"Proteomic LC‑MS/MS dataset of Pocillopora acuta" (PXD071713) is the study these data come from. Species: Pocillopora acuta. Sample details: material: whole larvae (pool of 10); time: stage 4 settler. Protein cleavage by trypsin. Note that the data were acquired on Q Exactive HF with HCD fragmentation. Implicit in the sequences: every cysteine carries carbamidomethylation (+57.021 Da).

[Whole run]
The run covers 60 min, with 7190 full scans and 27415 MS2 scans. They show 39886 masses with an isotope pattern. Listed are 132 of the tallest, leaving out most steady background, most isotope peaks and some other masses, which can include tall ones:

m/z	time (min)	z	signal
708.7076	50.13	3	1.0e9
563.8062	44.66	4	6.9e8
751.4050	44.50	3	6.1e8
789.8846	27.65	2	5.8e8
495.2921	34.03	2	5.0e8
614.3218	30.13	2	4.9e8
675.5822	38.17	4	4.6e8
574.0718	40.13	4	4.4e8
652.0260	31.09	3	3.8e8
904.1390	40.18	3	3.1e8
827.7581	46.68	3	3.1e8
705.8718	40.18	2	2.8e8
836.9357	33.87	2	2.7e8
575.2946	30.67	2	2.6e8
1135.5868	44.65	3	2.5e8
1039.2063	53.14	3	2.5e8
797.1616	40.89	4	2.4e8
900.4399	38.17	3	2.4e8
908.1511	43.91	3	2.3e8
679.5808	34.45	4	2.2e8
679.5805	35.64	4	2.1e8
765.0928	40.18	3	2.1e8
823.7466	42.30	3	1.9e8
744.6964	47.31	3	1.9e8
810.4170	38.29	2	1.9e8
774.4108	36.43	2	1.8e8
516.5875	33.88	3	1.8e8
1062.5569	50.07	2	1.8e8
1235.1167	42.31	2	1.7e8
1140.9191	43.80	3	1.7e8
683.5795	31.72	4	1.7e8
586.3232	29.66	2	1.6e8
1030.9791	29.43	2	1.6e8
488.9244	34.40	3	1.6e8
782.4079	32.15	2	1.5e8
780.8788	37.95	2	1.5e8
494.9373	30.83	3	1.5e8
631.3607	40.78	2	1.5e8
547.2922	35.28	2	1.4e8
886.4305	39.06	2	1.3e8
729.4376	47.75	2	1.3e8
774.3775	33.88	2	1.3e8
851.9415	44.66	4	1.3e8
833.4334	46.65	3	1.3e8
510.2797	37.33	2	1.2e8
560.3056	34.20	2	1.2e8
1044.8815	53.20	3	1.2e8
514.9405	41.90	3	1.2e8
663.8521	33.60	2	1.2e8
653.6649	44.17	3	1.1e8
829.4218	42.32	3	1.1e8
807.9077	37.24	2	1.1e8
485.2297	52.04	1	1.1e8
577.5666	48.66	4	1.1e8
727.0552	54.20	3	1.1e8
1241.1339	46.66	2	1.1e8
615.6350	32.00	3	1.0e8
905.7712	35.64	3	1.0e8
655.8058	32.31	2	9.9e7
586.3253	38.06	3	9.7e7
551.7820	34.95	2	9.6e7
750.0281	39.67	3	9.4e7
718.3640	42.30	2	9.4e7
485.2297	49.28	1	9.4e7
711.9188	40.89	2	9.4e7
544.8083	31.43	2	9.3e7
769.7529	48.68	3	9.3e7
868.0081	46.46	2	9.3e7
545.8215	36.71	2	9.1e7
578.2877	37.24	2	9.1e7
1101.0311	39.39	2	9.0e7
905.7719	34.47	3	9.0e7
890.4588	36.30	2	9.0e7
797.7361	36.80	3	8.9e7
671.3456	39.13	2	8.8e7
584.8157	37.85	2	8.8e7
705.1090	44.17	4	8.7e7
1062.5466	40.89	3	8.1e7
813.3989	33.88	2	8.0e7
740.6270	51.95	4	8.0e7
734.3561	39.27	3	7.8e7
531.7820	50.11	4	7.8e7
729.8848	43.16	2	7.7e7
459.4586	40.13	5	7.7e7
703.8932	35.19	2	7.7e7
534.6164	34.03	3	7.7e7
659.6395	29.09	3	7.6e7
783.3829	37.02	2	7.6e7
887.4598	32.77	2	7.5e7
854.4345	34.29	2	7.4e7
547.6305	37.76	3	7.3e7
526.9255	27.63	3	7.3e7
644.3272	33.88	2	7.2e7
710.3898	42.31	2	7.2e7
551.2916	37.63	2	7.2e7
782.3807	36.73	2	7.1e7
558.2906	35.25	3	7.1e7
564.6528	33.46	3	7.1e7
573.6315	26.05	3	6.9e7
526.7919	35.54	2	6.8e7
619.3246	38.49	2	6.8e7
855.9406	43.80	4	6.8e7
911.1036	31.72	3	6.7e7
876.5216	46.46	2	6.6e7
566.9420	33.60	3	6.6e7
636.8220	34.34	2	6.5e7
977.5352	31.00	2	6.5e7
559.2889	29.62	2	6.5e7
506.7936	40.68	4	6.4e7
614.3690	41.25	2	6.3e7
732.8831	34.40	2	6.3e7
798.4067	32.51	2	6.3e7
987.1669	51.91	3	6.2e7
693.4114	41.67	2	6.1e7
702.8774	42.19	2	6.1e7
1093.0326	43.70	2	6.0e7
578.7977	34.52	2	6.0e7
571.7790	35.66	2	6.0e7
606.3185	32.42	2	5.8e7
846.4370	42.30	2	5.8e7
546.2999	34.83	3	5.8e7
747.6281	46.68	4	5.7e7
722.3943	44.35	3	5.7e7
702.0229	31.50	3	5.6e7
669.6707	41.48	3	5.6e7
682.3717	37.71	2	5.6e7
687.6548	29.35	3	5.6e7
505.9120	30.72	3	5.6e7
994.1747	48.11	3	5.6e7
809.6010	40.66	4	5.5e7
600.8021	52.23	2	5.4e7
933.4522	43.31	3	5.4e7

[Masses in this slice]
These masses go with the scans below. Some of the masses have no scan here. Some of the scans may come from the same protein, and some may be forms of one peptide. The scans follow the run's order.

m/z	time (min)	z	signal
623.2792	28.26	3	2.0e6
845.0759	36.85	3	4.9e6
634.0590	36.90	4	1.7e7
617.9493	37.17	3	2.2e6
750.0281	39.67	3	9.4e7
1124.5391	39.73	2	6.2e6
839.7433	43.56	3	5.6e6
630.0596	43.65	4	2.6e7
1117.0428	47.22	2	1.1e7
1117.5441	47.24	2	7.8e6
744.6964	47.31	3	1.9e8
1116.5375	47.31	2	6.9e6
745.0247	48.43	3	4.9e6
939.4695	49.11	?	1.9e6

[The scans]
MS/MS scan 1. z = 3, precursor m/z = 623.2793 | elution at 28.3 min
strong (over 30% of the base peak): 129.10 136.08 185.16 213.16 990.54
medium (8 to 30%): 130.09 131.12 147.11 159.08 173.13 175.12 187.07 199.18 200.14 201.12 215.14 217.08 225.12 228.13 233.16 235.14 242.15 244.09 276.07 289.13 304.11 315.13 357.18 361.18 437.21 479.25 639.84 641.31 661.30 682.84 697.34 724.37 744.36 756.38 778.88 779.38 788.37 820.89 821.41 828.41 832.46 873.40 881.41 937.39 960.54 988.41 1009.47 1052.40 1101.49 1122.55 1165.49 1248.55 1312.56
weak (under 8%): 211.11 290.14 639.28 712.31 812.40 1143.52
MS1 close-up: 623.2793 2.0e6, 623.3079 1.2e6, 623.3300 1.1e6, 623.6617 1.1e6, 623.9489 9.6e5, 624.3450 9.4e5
Best candidate: LQDAQFLDEM[+15.9949]SHFDR [confident, 99%]
From: Catalase (pdam_00001882, A0A3M6TQ00, Pocillopora damicornis)
Fragment annotation:
- y1, 175.12
- b2-NH3, 225.12
- b2, 242.15
- y2, 290.14
- b3, 357.18
- y3, 437.21
- y5, 661.30
- y11-NH3 2+, 712.31
- y7, 937.39
- y8-CH4SO, 988.41
- y8, 1052.40
- y9-CH4SO, 1101.49
- b10-CH4SO, 1143.52
- y9, 1165.49
- y10-CH4SO, 1248.55
- y10, 1312.56

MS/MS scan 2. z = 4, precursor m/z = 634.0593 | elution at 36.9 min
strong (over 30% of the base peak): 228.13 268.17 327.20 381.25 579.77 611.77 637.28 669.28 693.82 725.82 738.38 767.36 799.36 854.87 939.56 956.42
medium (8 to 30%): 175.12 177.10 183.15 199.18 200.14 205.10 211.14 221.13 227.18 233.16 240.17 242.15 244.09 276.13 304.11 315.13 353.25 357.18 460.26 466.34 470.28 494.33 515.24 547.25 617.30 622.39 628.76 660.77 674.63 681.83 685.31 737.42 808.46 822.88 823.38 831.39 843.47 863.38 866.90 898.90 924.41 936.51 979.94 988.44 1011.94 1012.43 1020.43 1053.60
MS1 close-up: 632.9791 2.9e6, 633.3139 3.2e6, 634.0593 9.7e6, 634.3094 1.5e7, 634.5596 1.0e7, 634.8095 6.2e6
Best candidate: GPILLQDAQFLDEM[+15.9949]SHFDRER [confident, 98%]
From: Catalase (pdam_00001882, A0A3M6TQ00, Pocillopora damicornis)
Fragment annotation:
- y1, 175.12
- int PI-CO, 183.15
- int IL-CO, 199.18
- int PI, 211.14
- int IL, 227.18
- a3, 240.17
- int LQ, 242.15
- int QD, 244.09
- b3, 268.17
- int QF, 276.13
- int QDA, 315.13
- a4, 353.25
- int LQD, 357.18
- b4, 381.25
- y3, 460.26
- a5, 466.34
- b5, 494.33
- y8-CH4SO 2+, 515.24
- y8 2+, 547.25
- y9-CH4SO 2+, 579.77
- y9 2+, 611.77
- b6, 622.39
- y10-CH4SO 2+, 637.28
- y10-NH3 2+, 660.77
- y10 2+, 669.28
- y11-CH4SO 2+, 693.82
- y11 2+, 725.82
- b7, 737.42
- y12-CH4SO 2+, 767.36
- y12 2+, 799.36
- b8, 808.46
- y13-CH4SO 2+, 831.39
- y13-NH3 2+, 854.87
- y13 2+, 863.38
- y14-CH4SO 2+, 866.90
- y14 2+, 898.90
- y15-CH4SO 2+, 924.41
- b9, 936.51
- y15 2+, 956.42
- y16-NH3 2+, 1011.94

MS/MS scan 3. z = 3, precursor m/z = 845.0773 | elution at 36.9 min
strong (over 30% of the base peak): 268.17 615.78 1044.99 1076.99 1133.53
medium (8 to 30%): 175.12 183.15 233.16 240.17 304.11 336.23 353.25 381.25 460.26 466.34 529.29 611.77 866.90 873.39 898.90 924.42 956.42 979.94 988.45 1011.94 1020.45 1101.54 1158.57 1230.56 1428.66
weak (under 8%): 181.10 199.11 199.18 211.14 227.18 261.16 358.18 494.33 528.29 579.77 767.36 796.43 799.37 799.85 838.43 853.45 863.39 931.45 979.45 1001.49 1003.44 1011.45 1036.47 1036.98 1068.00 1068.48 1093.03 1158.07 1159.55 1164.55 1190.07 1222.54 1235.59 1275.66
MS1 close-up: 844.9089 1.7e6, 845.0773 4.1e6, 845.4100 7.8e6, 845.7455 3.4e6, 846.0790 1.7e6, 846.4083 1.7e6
The same neutral mass as scan 2, in a different charge state and at about the same time. The peaks in common include that scan's b5, y1, y3, y9 2+, y12 2+, y13 2+, y14 2+ and y15 2+.
Best candidate: GPILLQDAQFLDEM[+15.9949]SHFDRER [confident, 99%]
From: Catalase (pdam_00001882, A0A3M6TQ00, Pocillopora damicornis)
Fragment annotation:
- y1, 175.12
- a3, 240.17
- b3, 268.17
- a4, 353.25
- b4, 381.25
- y3, 460.26
- a5, 466.34
- b5, 494.33
- y9-CH4SO 2+, 579.77
- y9 2+, 611.77
- y12-CH4SO 2+, 767.36
- y12 2+, 799.37
- y13 2+, 863.39
- y14-CH4SO 2+, 866.90
- y14 2+, 898.90
- y15-CH4SO 2+, 924.42
- y15 2+, 956.42
- y16-CH4SO 2+, 988.45
- y16-H2O 2+, 1011.45
- y16-NH3 2+, 1011.94
- y16 2+, 1020.45
- y17-CH4SO 2+, 1044.99
- y17-NH3 2+, 1068.48
- y17 2+, 1076.99
- y18-CH4SO 2+, 1101.54
- y18 2+, 1133.53
- y19-CH4SO 2+, 1158.07
- y19-CH4SO 2+ isotope, 1158.57
- y19 2+, 1190.07
- y9, 1222.54

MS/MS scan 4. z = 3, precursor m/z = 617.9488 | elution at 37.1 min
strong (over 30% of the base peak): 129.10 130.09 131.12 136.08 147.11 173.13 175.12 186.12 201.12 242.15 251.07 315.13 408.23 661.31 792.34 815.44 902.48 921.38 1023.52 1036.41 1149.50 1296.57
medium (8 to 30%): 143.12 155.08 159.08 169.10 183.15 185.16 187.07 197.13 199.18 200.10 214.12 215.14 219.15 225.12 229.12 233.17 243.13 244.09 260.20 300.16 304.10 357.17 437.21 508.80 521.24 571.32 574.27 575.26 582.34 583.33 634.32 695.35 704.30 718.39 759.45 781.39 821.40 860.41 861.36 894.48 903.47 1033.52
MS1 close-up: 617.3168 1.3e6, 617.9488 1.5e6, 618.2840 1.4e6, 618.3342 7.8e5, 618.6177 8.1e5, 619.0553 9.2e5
Against scan 1, the neutral mass is about 15.99 Da lighter. Recurring here: that scan's b2, b3, y1, y3 and y5. Shifted by that mass: that scan's y7 to 921.38, y8 to 1036.41, y9 to 1149.50, y10 to 1296.57.
Best candidate: LQDAQFLDEMSHFDR [confident, 99%]
From: Catalase (pdam_00001882, A0A3M6TQ00, Pocillopora damicornis)
Fragment annotation:
- y1, 175.12
- b2-NH3, 225.12
- b2, 242.15
- int QDA, 315.13
- b3, 357.17
- y3, 437.21
- y4, 574.27
- y9 2+, 575.26
- y5, 661.31
- y11-NH3 2+, 704.30
- y6, 792.34
- y14-NH3 2+, 861.36
- y7, 921.38
- y8, 1036.41
- y9, 1149.50
- y10, 1296.57

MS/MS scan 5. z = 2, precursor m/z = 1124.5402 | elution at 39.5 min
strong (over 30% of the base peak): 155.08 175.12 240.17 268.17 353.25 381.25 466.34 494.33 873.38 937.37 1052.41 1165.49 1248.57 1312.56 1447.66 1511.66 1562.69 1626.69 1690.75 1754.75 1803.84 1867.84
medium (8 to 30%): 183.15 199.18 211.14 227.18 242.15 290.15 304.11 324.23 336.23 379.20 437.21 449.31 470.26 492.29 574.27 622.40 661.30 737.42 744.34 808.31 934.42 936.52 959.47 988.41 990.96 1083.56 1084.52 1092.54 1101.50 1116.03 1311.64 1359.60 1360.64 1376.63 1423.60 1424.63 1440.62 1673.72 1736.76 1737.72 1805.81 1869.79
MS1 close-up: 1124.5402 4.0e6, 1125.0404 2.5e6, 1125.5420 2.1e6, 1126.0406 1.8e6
Against scan 2, the neutral mass is about 285.14 Da lighter. Shared peaks include scan 2's b3, b4, b5, b6, b7, b9 and y1.
Best candidate: GPILLQDAQFLDEM[+15.9949]SHFDR [confident, 99%]
From: Catalase (pdam_00001882, A0A3M6TQ00, Pocillopora damicornis)
Fragment annotation:
- b2, 155.08
- y1, 175.12
- int PI-CO, 183.15
- int IL-CO, 199.18
- int PI, 211.14
- int IL, 227.18
- a3, 240.17
- int LQ, 242.15
- b3, 268.17
- y2, 290.15
- int PIL, 324.23
- a4, 353.25
- b4, 381.25
- y3, 437.21
- a5, 466.34
- int LLQD, 470.26
- b5, 494.33
- y4, 574.27
- b6, 622.40
- y5, 661.30
- b7, 737.42
- y6-CH4SO, 744.34
- y7-CH4SO, 873.38
- y15 2+, 934.42
- b9, 936.52
- y8-CH4SO, 988.41
- y16 2+, 990.96
- y8, 1052.41
- parent-CH4SO 2+, 1092.54
- y9-CH4SO, 1101.50
- parent-NH3 2+, 1116.03
- y9, 1165.49
- y10-CH4SO, 1248.57
- y10, 1312.56
- y11-CH4SO, 1376.63
- y11-NH3, 1423.60
- y11, 1440.62
- y12-CH4SO, 1447.66
- y12, 1511.66
- y13-CH4SO, 1562.69
- y13, 1626.69
- y14-CH4SO, 1690.75
- y14-NH3, 1737.72
- y14, 1754.75
- y15-CH4SO, 1803.84
- y15, 1867.84

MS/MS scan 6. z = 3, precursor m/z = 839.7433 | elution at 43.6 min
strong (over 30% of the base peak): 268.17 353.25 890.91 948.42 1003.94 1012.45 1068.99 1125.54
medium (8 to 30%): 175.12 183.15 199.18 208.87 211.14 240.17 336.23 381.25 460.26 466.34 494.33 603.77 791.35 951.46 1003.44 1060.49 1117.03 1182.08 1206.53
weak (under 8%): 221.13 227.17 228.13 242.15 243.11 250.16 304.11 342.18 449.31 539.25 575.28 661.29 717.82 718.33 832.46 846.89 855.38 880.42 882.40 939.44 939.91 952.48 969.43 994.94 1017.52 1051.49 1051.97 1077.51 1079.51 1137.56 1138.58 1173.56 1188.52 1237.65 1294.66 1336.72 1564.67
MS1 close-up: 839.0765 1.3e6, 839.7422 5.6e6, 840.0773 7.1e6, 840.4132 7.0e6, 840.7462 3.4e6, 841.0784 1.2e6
Compared with scan 2, the neutral mass is about 16.00 Da lighter. The peaks in common include scan 2's b3, b4, b5, y1 and y3. Shifted by that mass, divided by the ion's charge: that scan's y8 2+ to 539.25, y9 2+ to 603.77, y10 2+ to 661.29, y11 2+ to 717.82, y12 2+ to 791.35.
Best candidate: GPILLQDAQFLDEMSHFDRER [confident, 99%]
From: Catalase (pdam_00001882, A0A3M6TQ00, Pocillopora damicornis)
Fragment annotation:
- y1, 175.12
- int PI-CO, 183.15
- int IL-CO, 199.18
- int PI, 211.14
- int IL, 227.17
- a3, 240.17
- int LQ, 242.15
- b3-H2O, 250.16
- b3, 268.17
- a4, 353.25
- b4, 381.25
- y3, 460.26
- a5, 466.34
- b5, 494.33
- y8 2+, 539.25
- y4, 575.28
- y9 2+, 603.77
- y10 2+, 661.29
- y11 2+, 717.82
- y12 2+, 791.35
- y13-NH3 2+, 846.89
- y13 2+, 855.38
- y14-NH3 2+, 882.40
- y14 2+, 890.91
- y15-NH3 2+, 939.91
- y15 2+, 948.42
- y16-H2O 2+, 1003.44
- y16-NH3 2+, 1003.94
- y16 2+, 1012.45
- y17-NH3 2+, 1060.49
- y17 2+, 1068.99
- y18-NH3 2+, 1117.03
- y18 2+, 1125.54
- y19-NH3 2+, 1173.56
- y19 2+, 1182.08
- y9-H2O, 1188.52
- y9, 1206.53
- b12-NH3, 1294.66
- y12-NH3, 1564.67

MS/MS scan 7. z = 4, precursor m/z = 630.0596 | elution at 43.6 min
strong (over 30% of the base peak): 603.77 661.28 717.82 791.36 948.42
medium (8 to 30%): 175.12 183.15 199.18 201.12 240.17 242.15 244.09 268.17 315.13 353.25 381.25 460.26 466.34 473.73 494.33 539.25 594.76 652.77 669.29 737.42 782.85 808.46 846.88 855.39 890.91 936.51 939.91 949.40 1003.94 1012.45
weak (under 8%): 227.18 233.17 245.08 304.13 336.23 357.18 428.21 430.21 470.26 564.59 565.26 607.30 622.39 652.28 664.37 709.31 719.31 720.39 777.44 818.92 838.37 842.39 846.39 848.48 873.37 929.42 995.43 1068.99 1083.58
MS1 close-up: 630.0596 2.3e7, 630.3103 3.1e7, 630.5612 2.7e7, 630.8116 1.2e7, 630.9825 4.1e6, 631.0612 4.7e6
The same neutral mass as scan 6, in a different charge state and at about the same time. Recurring here: that scan's y10 2+, y11 2+, y12 2+, y13 2+, y14 2+, y15 2+, y16 2+ and y17 2+.
Best candidate: GPILLQDAQFLDEMSHFDRER [confident, 98%]
From: Catalase (pdam_00001882, A0A3M6TQ00, Pocillopora damicornis)
Fragment annotation:
- y1, 175.12
- int IL-CO, 199.18
- int IL, 227.18
- a3, 240.17
- int LQ, 242.15
- int QD, 244.09
- int DE, 245.08
- b3, 268.17
- int QDA, 315.13
- a4, 353.25
- int LQD, 357.18
- b4, 381.25
- int LQDA, 428.21
- y6 2+, 430.21
- y3, 460.26
- a5, 466.34
- int LLQD, 470.26
- y7 2+, 473.73
- b5, 494.33
- y8 2+, 539.25
- y9-H2O 2+, 594.76
- y9 2+, 603.77
- b6, 622.39
- y10-H2O 2+, 652.28
- y10-NH3 2+, 652.77
- y10 2+, 661.28
- y11-NH3 2+, 709.31
- y11 2+, 717.82
- b7-NH3, 720.39
- b7, 737.42
- y12-NH3 2+, 782.85
- y12 2+, 791.36
- b8, 808.46
- y6-NH3, 842.39
- y13-H2O 2+, 846.39
- y13-NH3 2+, 846.88
- y13 2+, 855.39
- y14 2+, 890.91
- y7-NH3, 929.42
- b9, 936.51
- y15-NH3 2+, 939.91
- y15 2+, 948.42
- y16-NH3 2+, 1003.94
- y16 2+, 1012.45
- y17 2+, 1068.99
- b10, 1083.58

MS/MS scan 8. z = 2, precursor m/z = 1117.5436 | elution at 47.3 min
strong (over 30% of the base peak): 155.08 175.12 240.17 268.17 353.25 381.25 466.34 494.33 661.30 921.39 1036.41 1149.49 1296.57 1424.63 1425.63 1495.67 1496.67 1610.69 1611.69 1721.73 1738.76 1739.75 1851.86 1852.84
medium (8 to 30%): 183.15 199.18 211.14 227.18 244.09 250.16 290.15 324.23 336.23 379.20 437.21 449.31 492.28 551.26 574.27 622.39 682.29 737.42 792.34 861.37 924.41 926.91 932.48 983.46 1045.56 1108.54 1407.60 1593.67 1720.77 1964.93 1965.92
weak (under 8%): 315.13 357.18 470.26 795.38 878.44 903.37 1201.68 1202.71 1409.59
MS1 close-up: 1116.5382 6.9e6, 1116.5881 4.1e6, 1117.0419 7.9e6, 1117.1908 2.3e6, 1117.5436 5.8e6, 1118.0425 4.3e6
Best candidate: GPILLQDAQFLDEMSHFDR selected as M+2 [confident, 98%]
From: Catalase (pdam_00001882, A0A3M6TQ00, Pocillopora damicornis)
Fragment annotation:
- b2, 155.08
- y1, 175.12
- int PI-CO, 183.15
- int IL-CO, 199.18
- int PI, 211.14
- int IL, 227.18
- a3, 240.17
- int QD, 244.09
- b3-H2O, 250.16
- b3, 268.17
- y2, 290.15
- int QDA, 315.13
- int PIL, 324.23
- a4, 353.25
- int LQD, 357.18
- b4, 381.25
- y3, 437.21
- a5, 466.34
- int LLQD, 470.26
- b5, 494.33
- y4, 574.27
- b6, 622.39
- y5, 661.30
- b7, 737.42
- y6, 792.34
- y14-NH3 2+, 861.37
- y7, 921.39
- y8, 1036.41
- y9, 1149.49
- y10, 1296.57
- y11-NH3, 1407.60
- y11, 1424.63
- y11 isotope, 1425.63
- y12, 1495.67
- y12 isotope, 1496.67
- y13-NH3, 1593.67
- y13, 1610.69
- y13 isotope, 1611.69
- y14-NH3, 1721.73
- y14, 1738.76
- y14 isotope, 1739.75

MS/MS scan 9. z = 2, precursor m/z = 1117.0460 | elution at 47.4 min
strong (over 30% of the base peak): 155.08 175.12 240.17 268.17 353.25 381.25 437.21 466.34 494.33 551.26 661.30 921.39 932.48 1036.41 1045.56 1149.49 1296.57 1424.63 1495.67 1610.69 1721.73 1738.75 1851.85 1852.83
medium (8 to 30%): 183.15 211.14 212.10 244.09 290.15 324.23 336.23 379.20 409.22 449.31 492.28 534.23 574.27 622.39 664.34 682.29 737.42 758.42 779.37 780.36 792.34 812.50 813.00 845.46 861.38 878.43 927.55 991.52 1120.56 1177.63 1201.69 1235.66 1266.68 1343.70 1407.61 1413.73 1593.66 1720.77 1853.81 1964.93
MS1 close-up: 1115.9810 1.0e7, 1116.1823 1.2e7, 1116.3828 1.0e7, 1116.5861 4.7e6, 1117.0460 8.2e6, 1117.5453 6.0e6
Best candidate: GPILLQDAQFLDEMSHFDR selected as M+1 [confident, 99%]
From: Catalase (pdam_00001882, A0A3M6TQ00, Pocillopora damicornis)
Fragment annotation:
- b2, 155.08
- y1, 175.12
- int PI-CO, 183.15
- int PI, 211.14
- a3, 240.17
- int QD, 244.09
- b3, 268.17
- y2, 290.15
- int PIL, 324.23
- a4, 353.25
- b4, 381.25
- y3, 437.21
- a5, 466.34
- b5, 494.33
- y4, 574.27
- b6, 622.39
- y5, 661.30
- b7, 737.42
- y6, 792.34
- y7, 921.39
- y8, 1036.41
- y9, 1149.49
- y10, 1296.57
- y11-NH3, 1407.61
- y11, 1424.63
- y12, 1495.67
- y13-NH3, 1593.66
- y13, 1610.69
- y14-NH3, 1721.73
- y14, 1738.75
- y15, 1851.85
- y16, 1964.93

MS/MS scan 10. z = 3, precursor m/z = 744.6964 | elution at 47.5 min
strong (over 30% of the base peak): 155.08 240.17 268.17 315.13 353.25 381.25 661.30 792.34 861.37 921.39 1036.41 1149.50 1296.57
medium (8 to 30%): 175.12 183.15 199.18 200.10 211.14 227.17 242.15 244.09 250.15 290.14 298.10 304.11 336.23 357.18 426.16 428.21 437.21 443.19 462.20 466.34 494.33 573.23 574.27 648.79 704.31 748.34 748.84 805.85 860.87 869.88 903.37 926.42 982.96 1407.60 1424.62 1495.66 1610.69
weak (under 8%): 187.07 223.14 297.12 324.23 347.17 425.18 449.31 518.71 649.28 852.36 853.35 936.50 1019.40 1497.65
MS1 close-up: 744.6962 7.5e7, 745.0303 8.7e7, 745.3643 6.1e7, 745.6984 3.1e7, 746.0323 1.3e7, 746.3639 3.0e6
Against scan 5, the neutral mass is about 16.00 Da lighter. Recurring here: scan 5's b3, b4, b5, y1, y2, y3, y4 and y5. Moved by the same mass: scan 5's y8 to 1036.41, y9 to 1149.50, y10 to 1296.57, y11 to 1424.62, y12 to 1495.66.
Best candidate: GPILLQDAQFLDEMSHFDR [confident, 99%]
From: Catalase (pdam_00001882, A0A3M6TQ00, Pocillopora damicornis)
Fragment annotation:
- b2, 155.08
- y1, 175.12
- int PI-CO, 183.15
- int DA, 187.07
- int IL-CO, 199.18
- int AQ, 200.10
- int PI, 211.14
- int IL, 227.17
- a3, 240.17
- int LQ, 242.15
- int QD, 244.09
- b3-H2O, 250.15
- b3, 268.17
- y2, 290.14
- int QDA, 315.13
- int PIL, 324.23
- int AQF, 347.17
- a4, 353.25
- int LQD, 357.18
- b4, 381.25
- int LQDA, 428.21
- y3, 437.21
- int QDAQ, 443.19
- int DAQF, 462.20
- a5, 466.34
- b5, 494.33
- y8 2+, 518.71
- y4, 574.27
- y10 2+, 648.79
- y5, 661.30
- y11-NH3 2+, 704.31
- y12 2+, 748.34
- y12 2+ isotope, 748.84
- y6, 792.34
- y13 2+, 805.85
- y14-H2O 2+, 860.87
- y14-NH3 2+, 861.37
- y14 2+, 869.88
- y7-H2O, 903.37
- y7, 921.39
- y15 2+, 926.42
- y16 2+, 982.96
- y8-NH3, 1019.40
- y8, 1036.41
- y9, 1149.50
- y10, 1296.57
- y11-NH3, 1407.60
- y11, 1424.62
- y12, 1495.66
- y13, 1610.69

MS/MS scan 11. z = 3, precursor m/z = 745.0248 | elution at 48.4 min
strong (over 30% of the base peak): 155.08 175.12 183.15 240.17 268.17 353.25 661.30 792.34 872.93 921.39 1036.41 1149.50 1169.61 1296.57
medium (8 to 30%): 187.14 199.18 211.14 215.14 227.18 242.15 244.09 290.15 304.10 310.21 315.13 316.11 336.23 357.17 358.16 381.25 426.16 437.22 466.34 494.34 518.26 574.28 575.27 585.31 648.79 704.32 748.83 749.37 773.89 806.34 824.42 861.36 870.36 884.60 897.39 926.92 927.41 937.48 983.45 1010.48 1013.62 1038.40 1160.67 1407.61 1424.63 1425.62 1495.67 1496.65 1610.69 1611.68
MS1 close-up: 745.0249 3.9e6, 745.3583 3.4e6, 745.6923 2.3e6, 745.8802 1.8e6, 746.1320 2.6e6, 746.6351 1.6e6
Against scan 10, this peptide measures about 0.99 Da heavier. Recurring here: scan 10's y4, y5, y6, y7, y8, y9, y10 and y10 2+. Shifted by that mass, divided by the ion's charge: scan 10's y11 to 1425.62, y12 to 1496.65, y12 2+ to 748.83, y13 to 1611.68, y13 2+ to 806.34.
Best candidate: GPILLQDAQ[+0.9840]FLDEMSHFDR [probable, 95%]
From: Catalase (pdam_00001882, A0A3M6TQ00, Pocillopora damicornis)
Fragment annotation:
- b2, 155.08
- y1, 175.12
- int PI-CO, 183.15
- int IL-CO, 199.18
- int PI, 211.14
- int IL, 227.18
- a3, 240.17
- int LQ, 242.15
- int QD, 244.09
- b3, 268.17
- y2, 290.15
- int QDA, 315.13
- int DAQ[+0.9840], 316.11
- a4, 353.25
- int LQD, 357.17
- int LDE, 358.16
- b4, 381.25
- y3, 437.22
- a5, 466.34
- b5, 494.34
- y4, 574.28
- y10 2+, 648.79
- y5, 661.30
- y12 2+, 748.83
- y6, 792.34
- y13 2+, 806.34
- y14-H2O 2+, 861.36
- y14 2+, 870.36
- y7, 921.39
- y15 2+, 926.92
- y16 2+, 983.45
- y8, 1036.41
- y9, 1149.50
- y10, 1296.57
- y11-H2O, 1407.61
- y11, 1425.62
- y12, 1496.65
- y13, 1611.68

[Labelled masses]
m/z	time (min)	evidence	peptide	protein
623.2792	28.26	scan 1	LQDAQFLDEM[+15.9949]SHFDR	Catalase (A0A3M6TQ00)
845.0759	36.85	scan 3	GPILLQDAQFLDEM[+15.9949]SHFDRER	Catalase (A0A3M6TQ00)
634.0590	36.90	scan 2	GPILLQDAQFLDEM[+15.9949]SHFDRER	Catalase (A0A3M6TQ00)
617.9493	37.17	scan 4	LQDAQFLDEMSHFDR	Catalase (A0A3M6TQ00)
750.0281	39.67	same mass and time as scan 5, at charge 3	GPILLQDAQFLDEM[+15.9949]SHFDR	Catalase (A0A3M6TQ00)
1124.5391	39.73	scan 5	GPILLQDAQFLDEM[+15.9949]SHFDR	Catalase (A0A3M6TQ00)
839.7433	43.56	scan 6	GPILLQDAQFLDEMSHFDRER	Catalase (A0A3M6TQ00)
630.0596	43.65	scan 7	GPILLQDAQFLDEMSHFDRER	Catalase (A0A3M6TQ00)
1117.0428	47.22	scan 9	GPILLQDAQFLDEMSHFDR selected as M+1	Catalase (A0A3M6TQ00)
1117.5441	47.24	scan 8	GPILLQDAQFLDEMSHFDR selected as M+2	Catalase (A0A3M6TQ00)
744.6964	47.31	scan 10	GPILLQDAQFLDEMSHFDR	Catalase (A0A3M6TQ00)
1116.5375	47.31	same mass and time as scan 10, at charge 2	GPILLQDAQFLDEMSHFDR	Catalase (A0A3M6TQ00)
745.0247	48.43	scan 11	GPILLQDAQ[+0.9840]FLDEMSHFDR	Catalase (A0A3M6TQ00)
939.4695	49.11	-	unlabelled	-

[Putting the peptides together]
- Scans 1, 2, 3, 4, 5, 6, 7, 8, 9, 10 and 11: 3 peptides of Catalase (pdam_00001882, A0A3M6TQ00, Pocillopora damicornis). These scans cover residues 68-88 of its 540 residues.